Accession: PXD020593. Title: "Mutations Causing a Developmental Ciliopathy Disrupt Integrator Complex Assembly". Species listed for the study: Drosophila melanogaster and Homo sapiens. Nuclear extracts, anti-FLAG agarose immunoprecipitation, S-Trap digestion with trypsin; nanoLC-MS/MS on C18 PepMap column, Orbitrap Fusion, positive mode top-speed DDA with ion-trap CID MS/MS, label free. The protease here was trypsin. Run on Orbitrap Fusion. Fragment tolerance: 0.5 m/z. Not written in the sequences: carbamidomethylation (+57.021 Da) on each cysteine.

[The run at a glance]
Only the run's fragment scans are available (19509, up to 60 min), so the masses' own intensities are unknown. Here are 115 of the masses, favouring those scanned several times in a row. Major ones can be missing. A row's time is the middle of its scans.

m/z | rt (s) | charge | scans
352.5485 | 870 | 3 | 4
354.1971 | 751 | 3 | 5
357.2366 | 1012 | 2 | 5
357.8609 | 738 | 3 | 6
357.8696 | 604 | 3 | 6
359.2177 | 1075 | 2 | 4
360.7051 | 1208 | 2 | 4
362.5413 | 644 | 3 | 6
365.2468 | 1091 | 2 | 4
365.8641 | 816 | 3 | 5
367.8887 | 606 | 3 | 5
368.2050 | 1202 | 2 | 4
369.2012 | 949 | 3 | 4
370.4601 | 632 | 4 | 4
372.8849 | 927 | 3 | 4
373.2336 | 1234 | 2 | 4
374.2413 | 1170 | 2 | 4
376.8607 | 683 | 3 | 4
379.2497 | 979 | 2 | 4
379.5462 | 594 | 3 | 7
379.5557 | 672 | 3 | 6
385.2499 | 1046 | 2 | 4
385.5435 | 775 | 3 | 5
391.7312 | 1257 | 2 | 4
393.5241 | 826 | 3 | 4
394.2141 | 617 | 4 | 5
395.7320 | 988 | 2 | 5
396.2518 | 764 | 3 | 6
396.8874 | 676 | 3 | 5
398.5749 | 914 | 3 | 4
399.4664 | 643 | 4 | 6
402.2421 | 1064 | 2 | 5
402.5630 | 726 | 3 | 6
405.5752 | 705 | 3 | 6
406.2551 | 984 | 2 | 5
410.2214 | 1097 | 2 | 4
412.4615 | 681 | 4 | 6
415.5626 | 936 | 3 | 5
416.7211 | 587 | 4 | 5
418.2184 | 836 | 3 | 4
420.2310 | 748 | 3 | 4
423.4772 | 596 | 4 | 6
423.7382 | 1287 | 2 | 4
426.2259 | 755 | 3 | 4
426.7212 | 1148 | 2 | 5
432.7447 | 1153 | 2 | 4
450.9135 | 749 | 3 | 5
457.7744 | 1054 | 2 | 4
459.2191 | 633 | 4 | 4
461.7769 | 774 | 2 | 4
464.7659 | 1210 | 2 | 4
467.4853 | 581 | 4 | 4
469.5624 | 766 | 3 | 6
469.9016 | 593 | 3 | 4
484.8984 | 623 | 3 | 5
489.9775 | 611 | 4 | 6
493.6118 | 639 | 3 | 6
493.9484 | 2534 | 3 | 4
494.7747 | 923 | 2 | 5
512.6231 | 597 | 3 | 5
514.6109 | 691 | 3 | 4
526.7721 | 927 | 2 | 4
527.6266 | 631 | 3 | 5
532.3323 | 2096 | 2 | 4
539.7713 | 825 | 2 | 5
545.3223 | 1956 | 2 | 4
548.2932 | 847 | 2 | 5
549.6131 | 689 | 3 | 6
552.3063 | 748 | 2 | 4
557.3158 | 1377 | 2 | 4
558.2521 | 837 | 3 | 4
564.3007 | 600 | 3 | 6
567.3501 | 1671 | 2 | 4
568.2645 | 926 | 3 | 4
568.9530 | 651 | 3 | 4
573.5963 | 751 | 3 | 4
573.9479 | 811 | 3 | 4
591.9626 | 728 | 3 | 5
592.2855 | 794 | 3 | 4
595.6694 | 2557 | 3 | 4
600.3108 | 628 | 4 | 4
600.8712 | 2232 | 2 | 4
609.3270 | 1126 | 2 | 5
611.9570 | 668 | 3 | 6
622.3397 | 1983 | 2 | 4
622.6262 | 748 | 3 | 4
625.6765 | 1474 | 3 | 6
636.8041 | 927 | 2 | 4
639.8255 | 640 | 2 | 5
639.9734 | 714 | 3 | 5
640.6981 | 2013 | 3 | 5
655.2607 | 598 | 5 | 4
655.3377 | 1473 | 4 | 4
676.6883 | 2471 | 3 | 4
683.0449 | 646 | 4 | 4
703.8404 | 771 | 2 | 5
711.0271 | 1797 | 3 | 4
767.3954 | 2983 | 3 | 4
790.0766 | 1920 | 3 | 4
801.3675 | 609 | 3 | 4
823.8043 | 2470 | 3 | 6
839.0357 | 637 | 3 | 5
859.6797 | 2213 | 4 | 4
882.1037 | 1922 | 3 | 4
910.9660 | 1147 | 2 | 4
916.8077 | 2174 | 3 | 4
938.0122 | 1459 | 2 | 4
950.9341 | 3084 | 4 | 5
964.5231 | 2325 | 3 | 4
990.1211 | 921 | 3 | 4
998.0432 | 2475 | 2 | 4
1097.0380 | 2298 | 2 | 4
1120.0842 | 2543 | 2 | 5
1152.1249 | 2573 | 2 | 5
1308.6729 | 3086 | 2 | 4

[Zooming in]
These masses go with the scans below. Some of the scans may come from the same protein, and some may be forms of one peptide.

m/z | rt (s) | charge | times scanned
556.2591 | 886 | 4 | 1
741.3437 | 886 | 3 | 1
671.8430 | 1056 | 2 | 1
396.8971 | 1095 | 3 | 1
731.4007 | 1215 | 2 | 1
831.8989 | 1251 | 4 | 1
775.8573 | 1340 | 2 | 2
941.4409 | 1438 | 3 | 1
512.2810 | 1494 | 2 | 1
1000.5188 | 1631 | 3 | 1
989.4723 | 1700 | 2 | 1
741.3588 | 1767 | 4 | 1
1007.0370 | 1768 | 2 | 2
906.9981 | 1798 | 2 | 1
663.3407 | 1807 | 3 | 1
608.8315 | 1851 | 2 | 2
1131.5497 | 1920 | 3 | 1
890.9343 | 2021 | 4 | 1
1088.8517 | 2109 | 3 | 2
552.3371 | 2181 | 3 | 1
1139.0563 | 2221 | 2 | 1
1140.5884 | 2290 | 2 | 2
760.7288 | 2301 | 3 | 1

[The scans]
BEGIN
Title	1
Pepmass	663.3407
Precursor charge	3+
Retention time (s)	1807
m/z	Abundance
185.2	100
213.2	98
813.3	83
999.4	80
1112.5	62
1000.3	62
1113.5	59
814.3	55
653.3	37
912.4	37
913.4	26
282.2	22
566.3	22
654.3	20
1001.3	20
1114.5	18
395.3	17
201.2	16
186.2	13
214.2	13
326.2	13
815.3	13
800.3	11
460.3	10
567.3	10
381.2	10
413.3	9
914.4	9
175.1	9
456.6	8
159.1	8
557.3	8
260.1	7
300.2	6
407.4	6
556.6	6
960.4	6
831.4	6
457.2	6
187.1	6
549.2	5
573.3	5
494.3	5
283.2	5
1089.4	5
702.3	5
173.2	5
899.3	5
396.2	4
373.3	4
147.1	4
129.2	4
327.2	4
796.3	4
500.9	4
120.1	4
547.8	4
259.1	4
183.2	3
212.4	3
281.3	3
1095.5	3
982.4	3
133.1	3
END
Interpretation: DAGKGIEEVEEEELSLLK [near certain]
From: RNA cytidine acetyltransferase (l(1)G0020, Q9W3C1, Drosophila melanogaster)
Fragment matches:
b7-H2O: 653.3
b17-H2O++: 912.4
b7-H2O iso1: 654.3
b8: 800.3
y4: 460.3
a2: 159.1
y2: 260.1
y8: 960.4
y7: 831.4
y5: 573.3
y9: 1089.4
y6: 702.3
b9: 899.3
y3: 373.3
y1: 147.1
y1-H2O: 129.2

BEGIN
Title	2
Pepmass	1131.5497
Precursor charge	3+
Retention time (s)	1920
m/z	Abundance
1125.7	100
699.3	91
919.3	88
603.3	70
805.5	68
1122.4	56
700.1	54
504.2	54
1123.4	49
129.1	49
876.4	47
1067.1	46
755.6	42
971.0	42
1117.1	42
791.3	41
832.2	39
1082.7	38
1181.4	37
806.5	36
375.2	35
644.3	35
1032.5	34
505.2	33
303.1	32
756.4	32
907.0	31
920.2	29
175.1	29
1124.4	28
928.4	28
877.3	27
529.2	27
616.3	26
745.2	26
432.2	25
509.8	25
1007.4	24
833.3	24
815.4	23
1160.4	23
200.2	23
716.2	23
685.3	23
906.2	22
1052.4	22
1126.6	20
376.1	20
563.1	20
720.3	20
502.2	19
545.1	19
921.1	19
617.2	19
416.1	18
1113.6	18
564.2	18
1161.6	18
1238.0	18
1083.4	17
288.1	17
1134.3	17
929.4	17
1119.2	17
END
Interpretation: KATVEDFPLCVHLVSDEYEQLSSEALEAGR [near certain]
From: Large ribosomal subunit protein uL16 (RpL10, O61231, Drosophila melanogaster)
Fragment matches:
prec-H2O+++: 1125.7
b12++: 699.3
y9: 919.3
b14++: 805.5
y19++: 1067.1
b17++: 971.0
b19++: 1117.1
b7 or y14++: 791.3
y8: 832.2
b20++: 1181.4
b6: 644.3
y10: 1032.5
y3: 303.1
y9 iso1: 920.2
y1: 175.1
b5: 529.2
y6: 616.3
y7: 745.2
y4: 432.2
y8 iso1: 833.3
y8-NH3: 815.4
y11: 1160.4
b2: 200.2
b16++: 906.2
b18++: 1052.4
y5: 545.1
y11 iso1: 1161.6
b21++: 1238.0

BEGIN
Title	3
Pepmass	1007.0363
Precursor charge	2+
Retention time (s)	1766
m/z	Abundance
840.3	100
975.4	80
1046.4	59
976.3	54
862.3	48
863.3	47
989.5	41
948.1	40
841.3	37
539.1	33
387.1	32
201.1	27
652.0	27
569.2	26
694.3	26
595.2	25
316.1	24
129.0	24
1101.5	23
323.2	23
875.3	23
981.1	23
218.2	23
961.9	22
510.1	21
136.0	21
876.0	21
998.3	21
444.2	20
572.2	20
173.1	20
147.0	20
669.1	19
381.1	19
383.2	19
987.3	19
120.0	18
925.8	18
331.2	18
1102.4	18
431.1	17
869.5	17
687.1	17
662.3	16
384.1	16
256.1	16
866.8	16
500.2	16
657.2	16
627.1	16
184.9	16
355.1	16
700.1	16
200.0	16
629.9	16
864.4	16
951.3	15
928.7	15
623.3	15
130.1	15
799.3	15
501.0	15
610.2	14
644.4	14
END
Interpretation: TVDALGLELNM(+15.99)PGNQLLAK [near certain]
From: RNA cytidine acetyltransferase (l(1)G0020, Q9W3C1, Drosophila melanogaster)
Fragment matches:
y8: 840.3
y8 iso1: 841.3
b4: 387.1
b2: 201.1
b3: 316.1
y1-H2O: 129.0
y10: 1101.5
y2: 218.2
y4: 444.2
y5: 572.2
a2: 173.1
y1: 147.0
y3: 331.2
y10 iso1: 1102.4
b5: 500.2
b8: 799.3

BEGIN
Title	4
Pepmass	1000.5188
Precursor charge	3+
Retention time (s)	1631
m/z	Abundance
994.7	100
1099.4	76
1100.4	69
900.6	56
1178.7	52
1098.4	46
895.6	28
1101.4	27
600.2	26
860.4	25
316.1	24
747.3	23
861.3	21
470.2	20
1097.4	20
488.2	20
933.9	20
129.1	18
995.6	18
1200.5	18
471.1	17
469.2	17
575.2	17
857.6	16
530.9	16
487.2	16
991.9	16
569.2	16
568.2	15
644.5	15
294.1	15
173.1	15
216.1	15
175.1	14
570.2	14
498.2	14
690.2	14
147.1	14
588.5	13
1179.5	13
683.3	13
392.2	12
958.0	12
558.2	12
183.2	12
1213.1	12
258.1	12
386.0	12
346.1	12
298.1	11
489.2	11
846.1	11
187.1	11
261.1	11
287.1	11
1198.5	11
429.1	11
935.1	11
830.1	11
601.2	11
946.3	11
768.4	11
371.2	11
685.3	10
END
Interpretation: EADLSKGEELQPLTLSLDKELDQTAQK [very likely]
From: RNA cytidine acetyltransferase (l(1)G0020, Q9W3C1, Drosophila melanogaster)
Fragment matches:
prec-H2O+++: 994.7
b20++: 1099.4
y16++: 900.6
y21++: 1178.7
b3: 316.1
b14-H2O++: 747.3
a5: 488.2
b11: 1200.5
y5: 575.2
y9++ or y14+++: 530.9
a2: 173.1
b5-H2O: 498.2
y6 or b19+++: 690.2
y1: 147.1
y10++: 588.5
b7-H2O: 683.3
y5-NH3: 558.2
b22++: 1213.1
y2-NH3: 258.1
y3: 346.1
b3-H2O: 298.1
b4: 429.1

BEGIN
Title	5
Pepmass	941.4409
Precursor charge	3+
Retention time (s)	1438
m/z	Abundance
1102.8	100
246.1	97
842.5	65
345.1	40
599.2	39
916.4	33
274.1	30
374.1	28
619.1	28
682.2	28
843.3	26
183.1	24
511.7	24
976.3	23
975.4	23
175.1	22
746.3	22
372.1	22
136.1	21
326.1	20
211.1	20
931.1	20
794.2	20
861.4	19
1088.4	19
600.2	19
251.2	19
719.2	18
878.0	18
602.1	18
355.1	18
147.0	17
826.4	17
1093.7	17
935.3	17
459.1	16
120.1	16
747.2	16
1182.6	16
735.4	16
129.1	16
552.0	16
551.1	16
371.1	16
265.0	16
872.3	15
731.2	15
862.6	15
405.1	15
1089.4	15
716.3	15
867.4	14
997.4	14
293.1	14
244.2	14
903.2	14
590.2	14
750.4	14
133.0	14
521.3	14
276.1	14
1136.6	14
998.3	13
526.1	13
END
Interpretation: CLANCPLYFPENSPDGQKLNVEEK [near certain]
From: Rasputin (rin, Q9NH72, Drosophila melanogaster)
Fragment matches:
y19++ or b19++: 1102.8
a2: 246.1
y15++: 842.5
b3: 345.1
y16++: 916.4
b2: 274.1
b5: 619.1
b8-NH3: 975.4
imm. Y: 136.1
y14++: 794.2
b5-NH3: 602.1
y1: 147.0
b4: 459.1
imm. F: 120.1
y20++: 1182.6
y6: 731.2
y3: 405.1
b6: 716.3
y17++: 997.4
a1: 133.0
y2: 276.1

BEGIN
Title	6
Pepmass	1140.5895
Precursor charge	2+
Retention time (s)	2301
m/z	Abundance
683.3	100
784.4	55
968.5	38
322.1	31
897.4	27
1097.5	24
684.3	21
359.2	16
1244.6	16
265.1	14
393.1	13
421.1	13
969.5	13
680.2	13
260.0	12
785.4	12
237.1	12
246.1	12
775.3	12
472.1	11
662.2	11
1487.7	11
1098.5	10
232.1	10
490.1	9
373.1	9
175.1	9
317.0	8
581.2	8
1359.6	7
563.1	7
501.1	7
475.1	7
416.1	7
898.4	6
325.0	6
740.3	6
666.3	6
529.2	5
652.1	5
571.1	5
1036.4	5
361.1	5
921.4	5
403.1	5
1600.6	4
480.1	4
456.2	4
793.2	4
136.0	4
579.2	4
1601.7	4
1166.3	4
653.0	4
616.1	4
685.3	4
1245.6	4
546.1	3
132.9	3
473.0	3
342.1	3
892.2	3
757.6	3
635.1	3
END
Interpretation: TYGVCVLQDFEALTPNLLAR [near certain]
From: RNA cytidine acetyltransferase (l(1)G0020, Q9W3C1, Drosophila melanogaster)
Fragment matches:
y6: 683.3
y7: 784.4
y9: 968.5
b3: 322.1
y8: 897.4
y10: 1097.5
y6 iso1: 684.3
y3: 359.2
y11: 1244.6
b2: 265.1
a4: 393.1
b4: 421.1
y9 iso1: 969.5
b6: 680.2
y7 iso1: 785.4
a2: 237.1
y2: 246.1
b7-H2O: 775.3
y4: 472.1
b6-H2O: 662.2
y13: 1487.7
y10 iso1: 1098.5
y1: 175.1
b5: 581.2
y12: 1359.6
b5-H2O: 563.1
y8 iso1: 898.4
y6-NH3: 666.3
a6: 652.1
b9: 1036.4
b8: 921.4
b4-H2O: 403.1
y14: 1600.6
b7: 793.2
imm. Y: 136.0
y14 iso1: 1601.7
y11 iso1: 1245.6
y4 iso1: 473.0
y3-NH3: 342.1

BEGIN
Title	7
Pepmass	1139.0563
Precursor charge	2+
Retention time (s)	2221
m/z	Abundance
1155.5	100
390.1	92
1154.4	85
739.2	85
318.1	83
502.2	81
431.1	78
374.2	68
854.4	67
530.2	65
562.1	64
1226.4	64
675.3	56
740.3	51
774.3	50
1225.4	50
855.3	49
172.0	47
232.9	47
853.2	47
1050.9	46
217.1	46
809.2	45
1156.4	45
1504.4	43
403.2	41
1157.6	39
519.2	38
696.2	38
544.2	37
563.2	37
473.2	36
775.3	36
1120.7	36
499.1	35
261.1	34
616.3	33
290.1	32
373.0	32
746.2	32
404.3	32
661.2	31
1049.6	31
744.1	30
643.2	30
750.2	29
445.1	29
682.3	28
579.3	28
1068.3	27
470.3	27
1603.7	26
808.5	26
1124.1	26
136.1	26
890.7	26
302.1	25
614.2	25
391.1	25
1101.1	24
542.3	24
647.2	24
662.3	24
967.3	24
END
Interpretation: MIGPYLVFMASTINGYEGTGR [near certain]
From: RNA cytidine acetyltransferase (l(1)G0020, Q9W3C1, Drosophila melanogaster)
Fragment matches:
y4: 390.1
y11: 1154.4
y7: 739.2
b5: 562.1
b6: 675.3
y7 iso1: 740.3
b7: 774.3
y12: 1225.4
y8: 853.2
a2: 217.1
y5: 519.2
b5-H2O: 544.2
y6: 682.3
imm. Y: 136.1
b3: 302.1
y4 iso1: 391.1
a6: 647.2

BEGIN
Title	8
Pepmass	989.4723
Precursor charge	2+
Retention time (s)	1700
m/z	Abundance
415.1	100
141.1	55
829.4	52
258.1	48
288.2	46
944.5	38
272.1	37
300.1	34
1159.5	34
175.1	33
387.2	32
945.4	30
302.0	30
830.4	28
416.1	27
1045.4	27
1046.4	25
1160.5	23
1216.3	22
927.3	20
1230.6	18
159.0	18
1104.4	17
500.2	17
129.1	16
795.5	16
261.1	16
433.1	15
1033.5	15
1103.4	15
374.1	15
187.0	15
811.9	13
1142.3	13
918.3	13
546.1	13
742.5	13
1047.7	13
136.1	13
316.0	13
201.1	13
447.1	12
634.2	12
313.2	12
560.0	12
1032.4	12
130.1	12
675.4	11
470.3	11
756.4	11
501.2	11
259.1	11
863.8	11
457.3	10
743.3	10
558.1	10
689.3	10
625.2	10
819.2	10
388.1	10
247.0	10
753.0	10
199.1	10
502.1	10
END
Interpretation: unidentified

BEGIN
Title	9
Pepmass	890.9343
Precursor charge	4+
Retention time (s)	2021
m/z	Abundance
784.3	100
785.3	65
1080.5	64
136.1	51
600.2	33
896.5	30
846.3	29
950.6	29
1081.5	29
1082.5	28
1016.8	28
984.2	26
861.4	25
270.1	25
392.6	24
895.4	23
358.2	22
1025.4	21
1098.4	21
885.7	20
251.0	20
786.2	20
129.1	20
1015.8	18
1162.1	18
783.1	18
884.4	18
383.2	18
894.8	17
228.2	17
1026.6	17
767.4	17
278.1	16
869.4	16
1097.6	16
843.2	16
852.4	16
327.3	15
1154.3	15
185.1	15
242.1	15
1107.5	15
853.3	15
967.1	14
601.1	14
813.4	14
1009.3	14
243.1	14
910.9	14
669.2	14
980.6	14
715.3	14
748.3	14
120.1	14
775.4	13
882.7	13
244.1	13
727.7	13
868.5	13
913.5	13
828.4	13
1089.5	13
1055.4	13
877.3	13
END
Interpretation: NKDPSQILEEMEKIDEMEYNVLQPSPLNEK [near certain]
From: EG:100G10.1 protein (EG:100G10.1, O76861, Drosophila melanogaster)
Fragment matches:
y7: 784.3
y7 iso1: 785.3
b18++: 1080.5
imm. Y: 136.1
y5: 600.2
y21+++ or b21+++: 846.3
b16++: 950.6
y7++ or b7++: 392.6
b3: 358.2
b9 or y9: 1025.4
b17++: 1015.8
b19++: 1162.1
b4++: 228.2
y10-NH3: 1107.5
y5 iso1: 601.1
y6-H2O: 669.2
b14++: 828.4

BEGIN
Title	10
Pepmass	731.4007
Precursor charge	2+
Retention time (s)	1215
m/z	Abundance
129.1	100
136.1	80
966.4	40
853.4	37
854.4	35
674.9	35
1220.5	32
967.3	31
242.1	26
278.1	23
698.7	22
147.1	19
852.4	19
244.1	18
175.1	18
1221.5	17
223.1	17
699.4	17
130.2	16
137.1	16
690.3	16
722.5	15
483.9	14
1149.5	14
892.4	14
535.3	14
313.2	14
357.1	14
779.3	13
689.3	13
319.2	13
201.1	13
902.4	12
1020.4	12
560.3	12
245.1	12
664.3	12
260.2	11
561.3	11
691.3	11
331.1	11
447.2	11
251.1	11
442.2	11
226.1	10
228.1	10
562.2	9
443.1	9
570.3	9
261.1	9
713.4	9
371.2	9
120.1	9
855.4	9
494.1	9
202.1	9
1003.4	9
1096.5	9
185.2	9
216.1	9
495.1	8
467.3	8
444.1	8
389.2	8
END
Interpretation: LKAEQLDEFQIK [near certain]
From: RNA cytidine acetyltransferase (l(1)G0020, Q9W3C1, Drosophila melanogaster)
Fragment matches:
y1-H2O: 129.1
y11++: 674.9
y10: 1220.5
b2: 242.1
y1: 147.1
y10 iso1: 1221.5
prec-H2O++: 722.5
y9: 1149.5
y7: 892.4
y4: 535.3
b3: 313.2
y6: 779.3
y8: 1020.4
y5: 664.3
y2: 260.2
b4: 442.2
b5: 570.3
imm. F: 120.1

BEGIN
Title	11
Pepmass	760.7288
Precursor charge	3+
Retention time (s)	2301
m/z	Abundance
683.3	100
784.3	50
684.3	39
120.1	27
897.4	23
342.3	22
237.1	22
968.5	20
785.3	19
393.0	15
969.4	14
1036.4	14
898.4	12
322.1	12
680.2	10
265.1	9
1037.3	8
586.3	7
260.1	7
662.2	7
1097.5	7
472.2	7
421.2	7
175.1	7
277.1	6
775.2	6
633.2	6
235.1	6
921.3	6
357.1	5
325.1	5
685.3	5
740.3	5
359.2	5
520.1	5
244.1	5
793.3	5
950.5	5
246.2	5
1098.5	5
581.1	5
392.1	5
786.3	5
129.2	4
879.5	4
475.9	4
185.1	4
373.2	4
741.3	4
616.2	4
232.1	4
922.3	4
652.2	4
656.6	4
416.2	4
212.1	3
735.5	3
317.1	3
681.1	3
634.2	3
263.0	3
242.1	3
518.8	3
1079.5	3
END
Same neutral mass as scan 6, at another charge and at about the same time. The peaks in common include that scan's y2, y3, y4, y6, y7, y8, y9 and y10.
Interpretation: TYGVCVLQDFEALTPNLLAR [near certain]
From: RNA cytidine acetyltransferase (l(1)G0020, Q9W3C1, Drosophila melanogaster)
Fragment matches:
y6: 683.3
y7: 784.3
y6 iso1: 684.3
imm. F: 120.1
y8: 897.4
y6++: 342.3
a2 or y4++: 237.1
y9: 968.5
y7 iso1: 785.3
y7++: 393.0
y9 iso1: 969.4
b9: 1036.4
y8 iso1: 898.4
b3: 322.1
b6: 680.2
b2: 265.1
b9 iso1: 1037.3
y5: 586.3
b6-H2O: 662.2
y10: 1097.5
y4: 472.2
b4: 421.2
y1: 175.1
y3: 359.2
b7: 793.3
y9-H2O: 950.5
y2: 246.2
y10 iso1: 1098.5
b5: 581.1
y8-H2O: 879.5
a6: 652.2
b6 iso1: 681.1
y10-H2O: 1079.5

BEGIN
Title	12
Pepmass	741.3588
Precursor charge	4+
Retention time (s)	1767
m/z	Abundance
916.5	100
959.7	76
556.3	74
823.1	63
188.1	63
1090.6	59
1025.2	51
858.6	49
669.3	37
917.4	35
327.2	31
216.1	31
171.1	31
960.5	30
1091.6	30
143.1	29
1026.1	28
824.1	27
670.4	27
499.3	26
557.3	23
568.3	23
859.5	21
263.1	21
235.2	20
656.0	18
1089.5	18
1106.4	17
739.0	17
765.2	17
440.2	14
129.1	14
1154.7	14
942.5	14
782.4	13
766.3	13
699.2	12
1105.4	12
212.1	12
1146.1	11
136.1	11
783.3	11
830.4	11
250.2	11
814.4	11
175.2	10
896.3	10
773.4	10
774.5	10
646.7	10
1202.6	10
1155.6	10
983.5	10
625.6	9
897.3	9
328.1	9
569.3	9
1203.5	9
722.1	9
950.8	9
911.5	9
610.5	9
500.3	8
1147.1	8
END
Interpretation: NTPNDLQMMSDAPAHHLFCLLGPVQR [near certain]
From: RNA cytidine acetyltransferase (l(1)G0020, Q9W3C1, Drosophila melanogaster)
Fragment matches:
y17++: 959.7
y5: 556.3
y14++: 823.1
a2: 188.1
y19++: 1090.6
y18++: 1025.2
y15++: 858.6
y6: 669.3
b2: 216.1
y4: 499.3
y5 iso1: 557.3
y9: 1089.5
y12++: 739.0
y20++: 1154.7
y8: 942.5
y7: 782.4
b13-H2O++: 699.2
y4++: 250.2
y1: 175.2
y10: 1202.6
y10 iso1: 1203.5
y4 iso1: 500.3

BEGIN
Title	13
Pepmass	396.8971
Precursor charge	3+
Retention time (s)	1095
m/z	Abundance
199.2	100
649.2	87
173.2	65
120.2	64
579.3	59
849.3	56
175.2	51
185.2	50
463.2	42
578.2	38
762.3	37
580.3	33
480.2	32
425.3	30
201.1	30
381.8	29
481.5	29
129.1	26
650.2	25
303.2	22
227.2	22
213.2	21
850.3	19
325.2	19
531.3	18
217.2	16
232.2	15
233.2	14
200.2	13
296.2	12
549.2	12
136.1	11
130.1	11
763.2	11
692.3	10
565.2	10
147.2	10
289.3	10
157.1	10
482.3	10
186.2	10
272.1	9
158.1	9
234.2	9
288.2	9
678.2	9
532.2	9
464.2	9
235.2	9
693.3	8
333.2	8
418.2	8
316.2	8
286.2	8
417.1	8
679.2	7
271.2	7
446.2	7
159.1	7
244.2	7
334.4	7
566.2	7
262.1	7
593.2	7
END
Interpretation: LILSLADCKR [near certain]
From: RNA cytidine acetyltransferase (l(1)G0020, Q9W3C1, Drosophila melanogaster)
Fragment matches:
a2: 199.2
y5: 649.2
y7: 849.3
y1: 175.2
y3: 463.2
y4: 578.2
y6: 762.3
y7++: 425.3
y6++: 381.8
y5 iso1: 650.2
y2: 303.2
b2: 227.2
y7 iso1: 850.3
y5++: 325.2
y5+++: 217.2
y3++: 232.2
y6 iso1: 763.2
y1-H2O: 157.1
y3 iso1: 464.2
y2-NH3: 286.2
y3-NH3: 446.2
b6-H2O: 593.2

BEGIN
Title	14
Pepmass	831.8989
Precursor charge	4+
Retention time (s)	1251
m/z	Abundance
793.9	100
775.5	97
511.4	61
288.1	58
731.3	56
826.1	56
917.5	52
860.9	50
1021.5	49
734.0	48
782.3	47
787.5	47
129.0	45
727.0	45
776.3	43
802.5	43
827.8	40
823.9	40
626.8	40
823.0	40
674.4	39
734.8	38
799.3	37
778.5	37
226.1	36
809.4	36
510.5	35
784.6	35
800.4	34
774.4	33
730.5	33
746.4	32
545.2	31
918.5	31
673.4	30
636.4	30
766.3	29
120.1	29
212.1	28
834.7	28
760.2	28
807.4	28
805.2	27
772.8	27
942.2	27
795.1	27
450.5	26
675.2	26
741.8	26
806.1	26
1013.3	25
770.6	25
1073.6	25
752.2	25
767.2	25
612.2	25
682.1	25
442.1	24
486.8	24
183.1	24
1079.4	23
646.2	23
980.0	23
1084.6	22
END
Interpretation: RSSNTQQFGDNQQLFLGNIPHHASEDDLR [very likely]
From: Rasputin (rin, Q9NH72, Drosophila melanogaster)
Fragment matches:
y2: 288.1
y16++: 917.5
y15++: 860.9
y14++: 787.5
a1: 129.0
b7: 802.5
b6: 674.4
b13++: 746.4
imm. F: 120.1
y7: 805.2
y8: 942.2
b27+++: 1013.3
y16+++: 612.2
y9: 1079.4

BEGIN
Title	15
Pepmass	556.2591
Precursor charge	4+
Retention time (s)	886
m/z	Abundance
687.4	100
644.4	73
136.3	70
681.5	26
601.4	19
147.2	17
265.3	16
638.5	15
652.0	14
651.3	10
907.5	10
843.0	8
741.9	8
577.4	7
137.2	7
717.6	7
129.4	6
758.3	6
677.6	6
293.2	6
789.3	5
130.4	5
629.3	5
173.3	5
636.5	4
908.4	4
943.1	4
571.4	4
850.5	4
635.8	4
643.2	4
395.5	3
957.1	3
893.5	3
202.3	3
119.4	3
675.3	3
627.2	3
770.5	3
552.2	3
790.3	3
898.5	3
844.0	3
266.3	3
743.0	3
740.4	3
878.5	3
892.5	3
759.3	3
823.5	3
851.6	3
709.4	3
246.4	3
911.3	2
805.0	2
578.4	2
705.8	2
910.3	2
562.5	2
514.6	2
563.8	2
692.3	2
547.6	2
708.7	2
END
Interpretation: YEELRDDNRLEPDGCNVK [near certain]
From: Large ribosomal subunit protein uL16 (RpL10, O61231, Drosophila melanogaster)
Fragment matches:
y17+++: 687.4
imm. Y: 136.3
y17-H2O+++ or y17-NH3+++: 681.5
y15+++: 601.4
y1: 147.2
a2: 265.3
y11++: 651.3
b14-H2O++: 843.0
y5: 577.4
b11++: 717.6
b2: 293.2
b13++: 823.5
y2: 246.4
y5 iso1: 578.4
y6: 692.3

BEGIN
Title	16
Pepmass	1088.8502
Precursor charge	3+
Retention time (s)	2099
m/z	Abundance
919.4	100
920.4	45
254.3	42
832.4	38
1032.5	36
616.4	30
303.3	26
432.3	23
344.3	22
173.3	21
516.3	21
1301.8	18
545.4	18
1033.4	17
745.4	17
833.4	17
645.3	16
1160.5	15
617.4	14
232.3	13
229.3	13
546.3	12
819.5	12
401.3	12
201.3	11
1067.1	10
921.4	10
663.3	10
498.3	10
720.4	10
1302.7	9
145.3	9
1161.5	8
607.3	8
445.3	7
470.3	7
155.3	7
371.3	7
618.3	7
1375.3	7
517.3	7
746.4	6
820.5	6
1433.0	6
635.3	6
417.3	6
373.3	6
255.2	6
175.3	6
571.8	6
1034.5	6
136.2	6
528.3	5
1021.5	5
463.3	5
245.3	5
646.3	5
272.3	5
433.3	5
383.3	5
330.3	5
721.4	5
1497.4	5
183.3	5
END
Relative to scan 2, the neutral mass is about 128.10 Da lighter. The peaks in common include scan 2's y5, y6, y7, y8, y9, y10, y11 and y19++. Shifted by that mass: scan 2's b5 to 401.3 (b4 here), b6 to 516.3 (b5 here).
Interpretation: ATVEDFPLCVHLVSDEYEQLSSEALEAGR [near certain]
From: Large ribosomal subunit protein uL16 (RpL10, O61231, Drosophila melanogaster)
Fragment matches:
y9: 919.4
y9 iso1: 920.4
b3-H2O: 254.3
y8: 832.4
y10: 1032.5
y6: 616.4
y3: 303.3
y4: 432.3
b2: 173.3
b5: 516.3
y23++: 1301.8
y5: 545.4
y7: 745.4
y8 iso1: 833.4
b6-H2O or y12++: 645.3
y11: 1160.5
y6 iso1: 617.4
y2: 232.3
b4: 401.3
b4++: 201.3
y19++: 1067.1
b6: 663.3
b5-H2O: 498.3
a2: 145.3
y11 iso1: 1161.5
b2-H2O: 155.3
y24++: 1375.3
b5 iso1: 517.3
y7 iso1: 746.4
y25++: 1433.0
y1: 175.3
imm. Y: 136.2
y5-NH3: 528.3
b3: 272.3
y4 iso1: 433.3
b4-H2O: 383.3
y26++: 1497.4

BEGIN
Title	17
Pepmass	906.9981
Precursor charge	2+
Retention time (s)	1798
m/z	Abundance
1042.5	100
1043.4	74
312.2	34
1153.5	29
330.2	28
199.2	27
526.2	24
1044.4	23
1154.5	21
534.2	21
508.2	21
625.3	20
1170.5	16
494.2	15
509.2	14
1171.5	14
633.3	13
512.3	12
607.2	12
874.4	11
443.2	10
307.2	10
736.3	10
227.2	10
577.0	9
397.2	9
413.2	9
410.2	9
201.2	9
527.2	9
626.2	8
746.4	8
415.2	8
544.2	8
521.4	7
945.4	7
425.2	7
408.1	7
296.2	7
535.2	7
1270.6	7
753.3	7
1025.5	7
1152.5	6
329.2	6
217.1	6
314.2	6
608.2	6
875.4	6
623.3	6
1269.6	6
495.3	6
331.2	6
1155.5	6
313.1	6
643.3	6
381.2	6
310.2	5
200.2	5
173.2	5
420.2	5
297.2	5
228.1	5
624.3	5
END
Interpretation: ESLLTVQPAGALVNLCK [near certain]
From: RNA cytidine acetyltransferase (l(1)G0020, Q9W3C1, Drosophila melanogaster)
Fragment matches:
y10: 1042.5
y10 iso1: 1043.4
b3-H2O: 312.2
y11-NH3: 1153.5
b3: 330.2
b5-H2O: 526.2
y11-NH3 iso1: 1154.5
y4: 534.2
b6-H2O: 625.3
y11: 1170.5
y11 iso1: 1171.5
y5: 633.3
y8: 874.4
b4: 443.2
y2: 307.2
b5-H2O iso1: 527.2
b6-H2O iso1: 626.2
y6: 746.4
a4: 415.2
b5: 544.2
y9: 945.4
b4-H2O: 425.2
y4 iso1: 535.2
b7-H2O: 753.3
y10-NH3: 1025.5
b2: 217.1
y8 iso1: 875.4
y12: 1269.6
b6: 643.3
y3: 420.2

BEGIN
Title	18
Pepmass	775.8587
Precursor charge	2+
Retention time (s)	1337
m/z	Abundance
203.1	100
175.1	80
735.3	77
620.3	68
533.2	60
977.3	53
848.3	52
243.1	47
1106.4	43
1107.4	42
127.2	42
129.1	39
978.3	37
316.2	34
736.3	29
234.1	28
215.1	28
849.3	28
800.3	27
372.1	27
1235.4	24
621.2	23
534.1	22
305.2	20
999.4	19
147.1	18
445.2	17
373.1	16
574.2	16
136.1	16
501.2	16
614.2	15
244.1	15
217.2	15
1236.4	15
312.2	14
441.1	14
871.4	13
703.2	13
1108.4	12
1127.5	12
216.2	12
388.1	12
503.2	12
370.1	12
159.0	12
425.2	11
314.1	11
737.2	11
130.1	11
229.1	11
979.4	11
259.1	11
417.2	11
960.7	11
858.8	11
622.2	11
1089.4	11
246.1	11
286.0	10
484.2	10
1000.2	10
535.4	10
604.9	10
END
Interpretation: AMLEEEIDSPMASK [near certain]
From: LD09503p (CG4877, Q95RV6, Drosophila melanogaster)
Fragment matches:
b2: 203.1
a2: 175.1
y7: 735.3
y6: 620.3
y5: 533.2
y9: 977.3
y8: 848.3
y10: 1106.4
y1-H2O: 129.1
y9 iso1: 978.3
b3: 316.2
y7 iso1: 736.3
y2: 234.1
y8 iso1: 849.3
y11: 1235.4
y6 iso1: 621.2
y5 iso1: 534.1
y3: 305.2
y1: 147.1
b4: 445.2
b5: 574.2
y11 iso1: 1236.4
b6: 703.2
a4: 417.2
y10-NH3: 1089.4

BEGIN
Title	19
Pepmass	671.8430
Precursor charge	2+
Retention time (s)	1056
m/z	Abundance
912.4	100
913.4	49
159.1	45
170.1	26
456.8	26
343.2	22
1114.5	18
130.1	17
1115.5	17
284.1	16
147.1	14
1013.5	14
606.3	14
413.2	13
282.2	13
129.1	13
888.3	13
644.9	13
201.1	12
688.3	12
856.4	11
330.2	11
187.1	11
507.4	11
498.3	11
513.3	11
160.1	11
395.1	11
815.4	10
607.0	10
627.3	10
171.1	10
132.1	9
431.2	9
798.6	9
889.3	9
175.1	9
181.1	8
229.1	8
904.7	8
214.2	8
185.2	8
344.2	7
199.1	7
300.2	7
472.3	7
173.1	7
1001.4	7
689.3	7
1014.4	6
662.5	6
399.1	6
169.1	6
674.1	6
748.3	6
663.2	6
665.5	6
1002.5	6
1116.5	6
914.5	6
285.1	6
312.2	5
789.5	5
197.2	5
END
Interpretation: MPTTPSTNPLQR [near certain]
From: LD09503p (CG4877, Q95RV6, Drosophila melanogaster)
Fragment matches:
y8: 912.4
y8 iso1: 913.4
y8++: 456.8
y10: 1114.5
y9: 1013.5
y11++: 606.3
b4-H2O: 413.2
a2: 201.1
a7: 688.3
b3: 330.2
y9++: 507.4
y4: 513.3
y7: 815.4
y5: 627.3
b4: 431.2
y1: 175.1
b2: 229.1
y9 iso1: 1014.4
b3-H2O: 312.2

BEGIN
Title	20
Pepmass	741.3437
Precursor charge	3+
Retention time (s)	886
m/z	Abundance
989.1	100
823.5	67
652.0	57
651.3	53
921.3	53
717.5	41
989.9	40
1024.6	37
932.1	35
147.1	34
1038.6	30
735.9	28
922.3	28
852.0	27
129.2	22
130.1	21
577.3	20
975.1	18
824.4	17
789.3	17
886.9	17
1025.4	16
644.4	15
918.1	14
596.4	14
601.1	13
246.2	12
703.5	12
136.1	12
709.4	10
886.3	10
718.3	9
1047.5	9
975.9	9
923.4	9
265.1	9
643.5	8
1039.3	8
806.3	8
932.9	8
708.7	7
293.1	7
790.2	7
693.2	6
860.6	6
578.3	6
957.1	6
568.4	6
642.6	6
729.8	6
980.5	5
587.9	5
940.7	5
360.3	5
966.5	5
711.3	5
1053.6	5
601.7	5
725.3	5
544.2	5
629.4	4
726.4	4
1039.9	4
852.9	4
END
Same neutral mass as scan 15, at another charge and at about the same time. The peaks in common include that scan's b2, b11++, b13++, y1, y2, y5, y11++ and y15+++.
Interpretation: YEELRDDNRLEPDGCNVK [near certain]
From: Large ribosomal subunit protein uL16 (RpL10, O61231, Drosophila melanogaster)
Fragment matches:
b16++: 989.1
b13++: 823.5
y11++: 651.3
b7: 921.3
b11++: 717.5
b15++: 932.1
y1: 147.1
b17++: 1038.6
b7 iso1: 922.3
b14++: 852.0
y5: 577.3
y7: 789.3
y8: 918.1
b9++: 596.4
y15+++: 601.1
y2: 246.2
imm. Y: 136.1
a2: 265.1
b6: 806.3
b2: 293.1
y7 iso1: 790.2
y5 iso1: 578.3
y3: 360.3

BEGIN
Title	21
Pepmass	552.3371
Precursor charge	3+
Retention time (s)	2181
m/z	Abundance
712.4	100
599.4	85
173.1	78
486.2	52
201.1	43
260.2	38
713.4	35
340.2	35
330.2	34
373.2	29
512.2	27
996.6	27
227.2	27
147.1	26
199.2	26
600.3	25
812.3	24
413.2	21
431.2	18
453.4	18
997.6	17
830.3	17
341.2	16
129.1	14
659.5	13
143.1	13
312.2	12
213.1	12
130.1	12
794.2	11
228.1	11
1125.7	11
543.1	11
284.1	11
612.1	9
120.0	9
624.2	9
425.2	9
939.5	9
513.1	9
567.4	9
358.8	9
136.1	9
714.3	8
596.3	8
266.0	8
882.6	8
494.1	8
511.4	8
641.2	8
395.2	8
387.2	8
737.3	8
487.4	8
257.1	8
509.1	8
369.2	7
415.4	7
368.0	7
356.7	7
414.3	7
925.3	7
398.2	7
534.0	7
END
Interpretation: TVETVEGGGLIILLLK [near certain]
From: RNA cytidine acetyltransferase (l(1)G0020, Q9W3C1, Drosophila melanogaster)
Fragment matches:
y6: 712.4
y5: 599.4
a2: 173.1
y4: 486.2
b2: 201.1
y2: 260.2
y6 iso1: 713.4
b3: 330.2
y3: 373.2
b5-H2O: 512.2
y10: 996.6
y1: 147.1
y5 iso1: 600.3
b9-H2O: 812.3
b4-H2O or y7++: 413.2
b4: 431.2
y10 iso1: 997.6
b9: 830.3
y1-H2O: 129.1
b3-H2O: 312.2
y11: 1125.7
y9: 939.5
b5-H2O iso1: 513.1
y8: 882.6
b6-H2O: 641.2
b8++: 387.2
y4 iso1: 487.4
y6++: 356.7
b10-H2O: 925.3

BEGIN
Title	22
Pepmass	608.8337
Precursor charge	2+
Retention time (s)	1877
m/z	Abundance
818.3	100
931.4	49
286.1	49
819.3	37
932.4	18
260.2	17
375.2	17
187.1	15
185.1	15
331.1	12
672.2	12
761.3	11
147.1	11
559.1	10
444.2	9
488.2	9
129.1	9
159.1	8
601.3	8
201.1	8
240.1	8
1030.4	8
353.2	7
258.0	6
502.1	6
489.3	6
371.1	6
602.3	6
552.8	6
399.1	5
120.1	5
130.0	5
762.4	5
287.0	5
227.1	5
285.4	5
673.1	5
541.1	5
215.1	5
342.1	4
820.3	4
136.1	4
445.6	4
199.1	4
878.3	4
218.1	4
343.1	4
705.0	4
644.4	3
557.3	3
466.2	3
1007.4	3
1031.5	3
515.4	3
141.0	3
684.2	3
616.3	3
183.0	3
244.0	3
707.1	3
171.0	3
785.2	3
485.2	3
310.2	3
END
Interpretation: ADVIGCLLDLK [near certain]
From: ATP-dependent RNA helicase Ddx1 (Ddx1, Q9VNV3, Drosophila melanogaster)
Fragment matches:
y7: 818.3
y8: 931.4
b3: 286.1
y7 iso1: 819.3
y8 iso1: 932.4
y2: 260.2
y3: 375.2
b2: 187.1
y6: 761.3
y1: 147.1
y4: 488.2
y1-H2O: 129.1
a2: 159.1
y5: 601.3
y9: 1030.4
a3: 258.0
a4: 371.1
b4: 399.1
y6 iso1: 762.4
y8++: 466.2
y9 iso1: 1031.5
b6: 616.3

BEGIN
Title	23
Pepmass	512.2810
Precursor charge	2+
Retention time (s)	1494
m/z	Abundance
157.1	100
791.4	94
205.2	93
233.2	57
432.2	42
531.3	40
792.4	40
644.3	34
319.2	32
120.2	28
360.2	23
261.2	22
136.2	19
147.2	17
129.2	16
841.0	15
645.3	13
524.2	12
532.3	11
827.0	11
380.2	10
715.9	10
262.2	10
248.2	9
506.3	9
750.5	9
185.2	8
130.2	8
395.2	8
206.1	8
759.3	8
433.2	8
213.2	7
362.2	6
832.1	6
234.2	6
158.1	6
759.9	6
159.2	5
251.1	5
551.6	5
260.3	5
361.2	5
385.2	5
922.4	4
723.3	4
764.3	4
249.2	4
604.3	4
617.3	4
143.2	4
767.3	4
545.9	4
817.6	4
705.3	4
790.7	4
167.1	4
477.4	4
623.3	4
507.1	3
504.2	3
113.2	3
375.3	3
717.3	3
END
Interpretation: TMFIVIGDK [near certain]
From: RNA cytidine acetyltransferase (l(1)G0020, Q9W3C1, Drosophila melanogaster)
Fragment matches:
y7: 791.4
a2: 205.2
b2: 233.2
y4: 432.2
y5: 531.3
y7 iso1: 792.4
y6: 644.3
y3: 319.2
imm. F: 120.2
y1: 147.2
y1-H2O: 129.2
y6 iso1: 645.3
y5 iso1: 532.3
b3: 380.2
y2: 262.2
y4 iso1: 433.2
b3-H2O: 362.2
b6: 705.3

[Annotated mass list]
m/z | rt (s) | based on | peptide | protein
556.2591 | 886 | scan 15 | YEELRDDNRLEPDGCNVK | RpL10
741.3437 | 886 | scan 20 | YEELRDDNRLEPDGCNVK | RpL10
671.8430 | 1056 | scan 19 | MPTTPSTNPLQR | LD09503p (Q95RV6)
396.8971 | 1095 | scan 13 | LILSLADCKR | l(1)G0020
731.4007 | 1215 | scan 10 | LKAEQLDEFQIK | l(1)G0020
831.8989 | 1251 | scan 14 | RSSNTQQFGDNQQLFLGNIPHHASEDDLR | rin
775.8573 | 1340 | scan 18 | AMLEEEIDSPMASK | LD09503p (Q95RV6)
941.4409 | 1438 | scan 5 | CLANCPLYFPENSPDGQKLNVEEK | rin
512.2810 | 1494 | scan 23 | TMFIVIGDK | l(1)G0020
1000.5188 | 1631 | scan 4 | EADLSKGEELQPLTLSLDKELDQTAQK | l(1)G0020
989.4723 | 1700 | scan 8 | unknown | -
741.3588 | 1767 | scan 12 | NTPNDLQMMSDAPAHHLFCLLGPVQR | l(1)G0020
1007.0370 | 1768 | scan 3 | TVDALGLELNM(+15.99)PGNQLLAK | l(1)G0020
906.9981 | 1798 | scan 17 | ESLLTVQPAGALVNLCK | l(1)G0020
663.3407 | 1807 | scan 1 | DAGKGIEEVEEEELSLLK | l(1)G0020
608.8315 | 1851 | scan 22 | ADVIGCLLDLK | Ddx1
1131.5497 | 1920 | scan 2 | KATVEDFPLCVHLVSDEYEQLSSEALEAGR | RpL10
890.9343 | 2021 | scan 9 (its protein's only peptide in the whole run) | NKDPSQILEEMEKIDEMEYNVLQPSPLNEK | EG:100G10.1 (rests on one peptide)
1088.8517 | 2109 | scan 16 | ATVEDFPLCVHLVSDEYEQLSSEALEAGR | RpL10
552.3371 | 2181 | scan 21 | TVETVEGGGLIILLLK | l(1)G0020
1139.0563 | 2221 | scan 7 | MIGPYLVFMASTINGYEGTGR | l(1)G0020
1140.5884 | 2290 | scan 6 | TYGVCVLQDFEALTPNLLAR | l(1)G0020
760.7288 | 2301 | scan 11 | TYGVCVLQDFEALTPNLLAR | l(1)G0020

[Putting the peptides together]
- Scans 1, 3, 4, 6, 7, 10, 11, 12, 13, 17, 21 and 23: 11 peptides of RNA cytidine acetyltransferase (l(1)G0020, Q9W3C1, Drosophila melanogaster). These scans cover residues 24-32, 114-149, 184-193, 235-251, 396-416, 513-538, 640-657, 847-865, 892-918 and 930-941 of its 1008 residues.
- Scans 2, 15, 16 and 20: 3 peptides of Large ribosomal subunit protein uL16 (RpL10, O61231, Drosophila melanogaster). These scans cover residues 40-69 and 181-198 of its 218 residues.
- Scans 5 and 14: 2 peptides of Rasputin (rin, Q9NH72, Drosophila melanogaster). These scans cover residues 482-510 and 556-579 of its 690 residues.
- Scans 18 and 19: 2 peptides of LD09503p (CG4877, Q95RV6, Drosophila melanogaster). These scans cover residues 340-351 and 905-918 of its 1177 residues.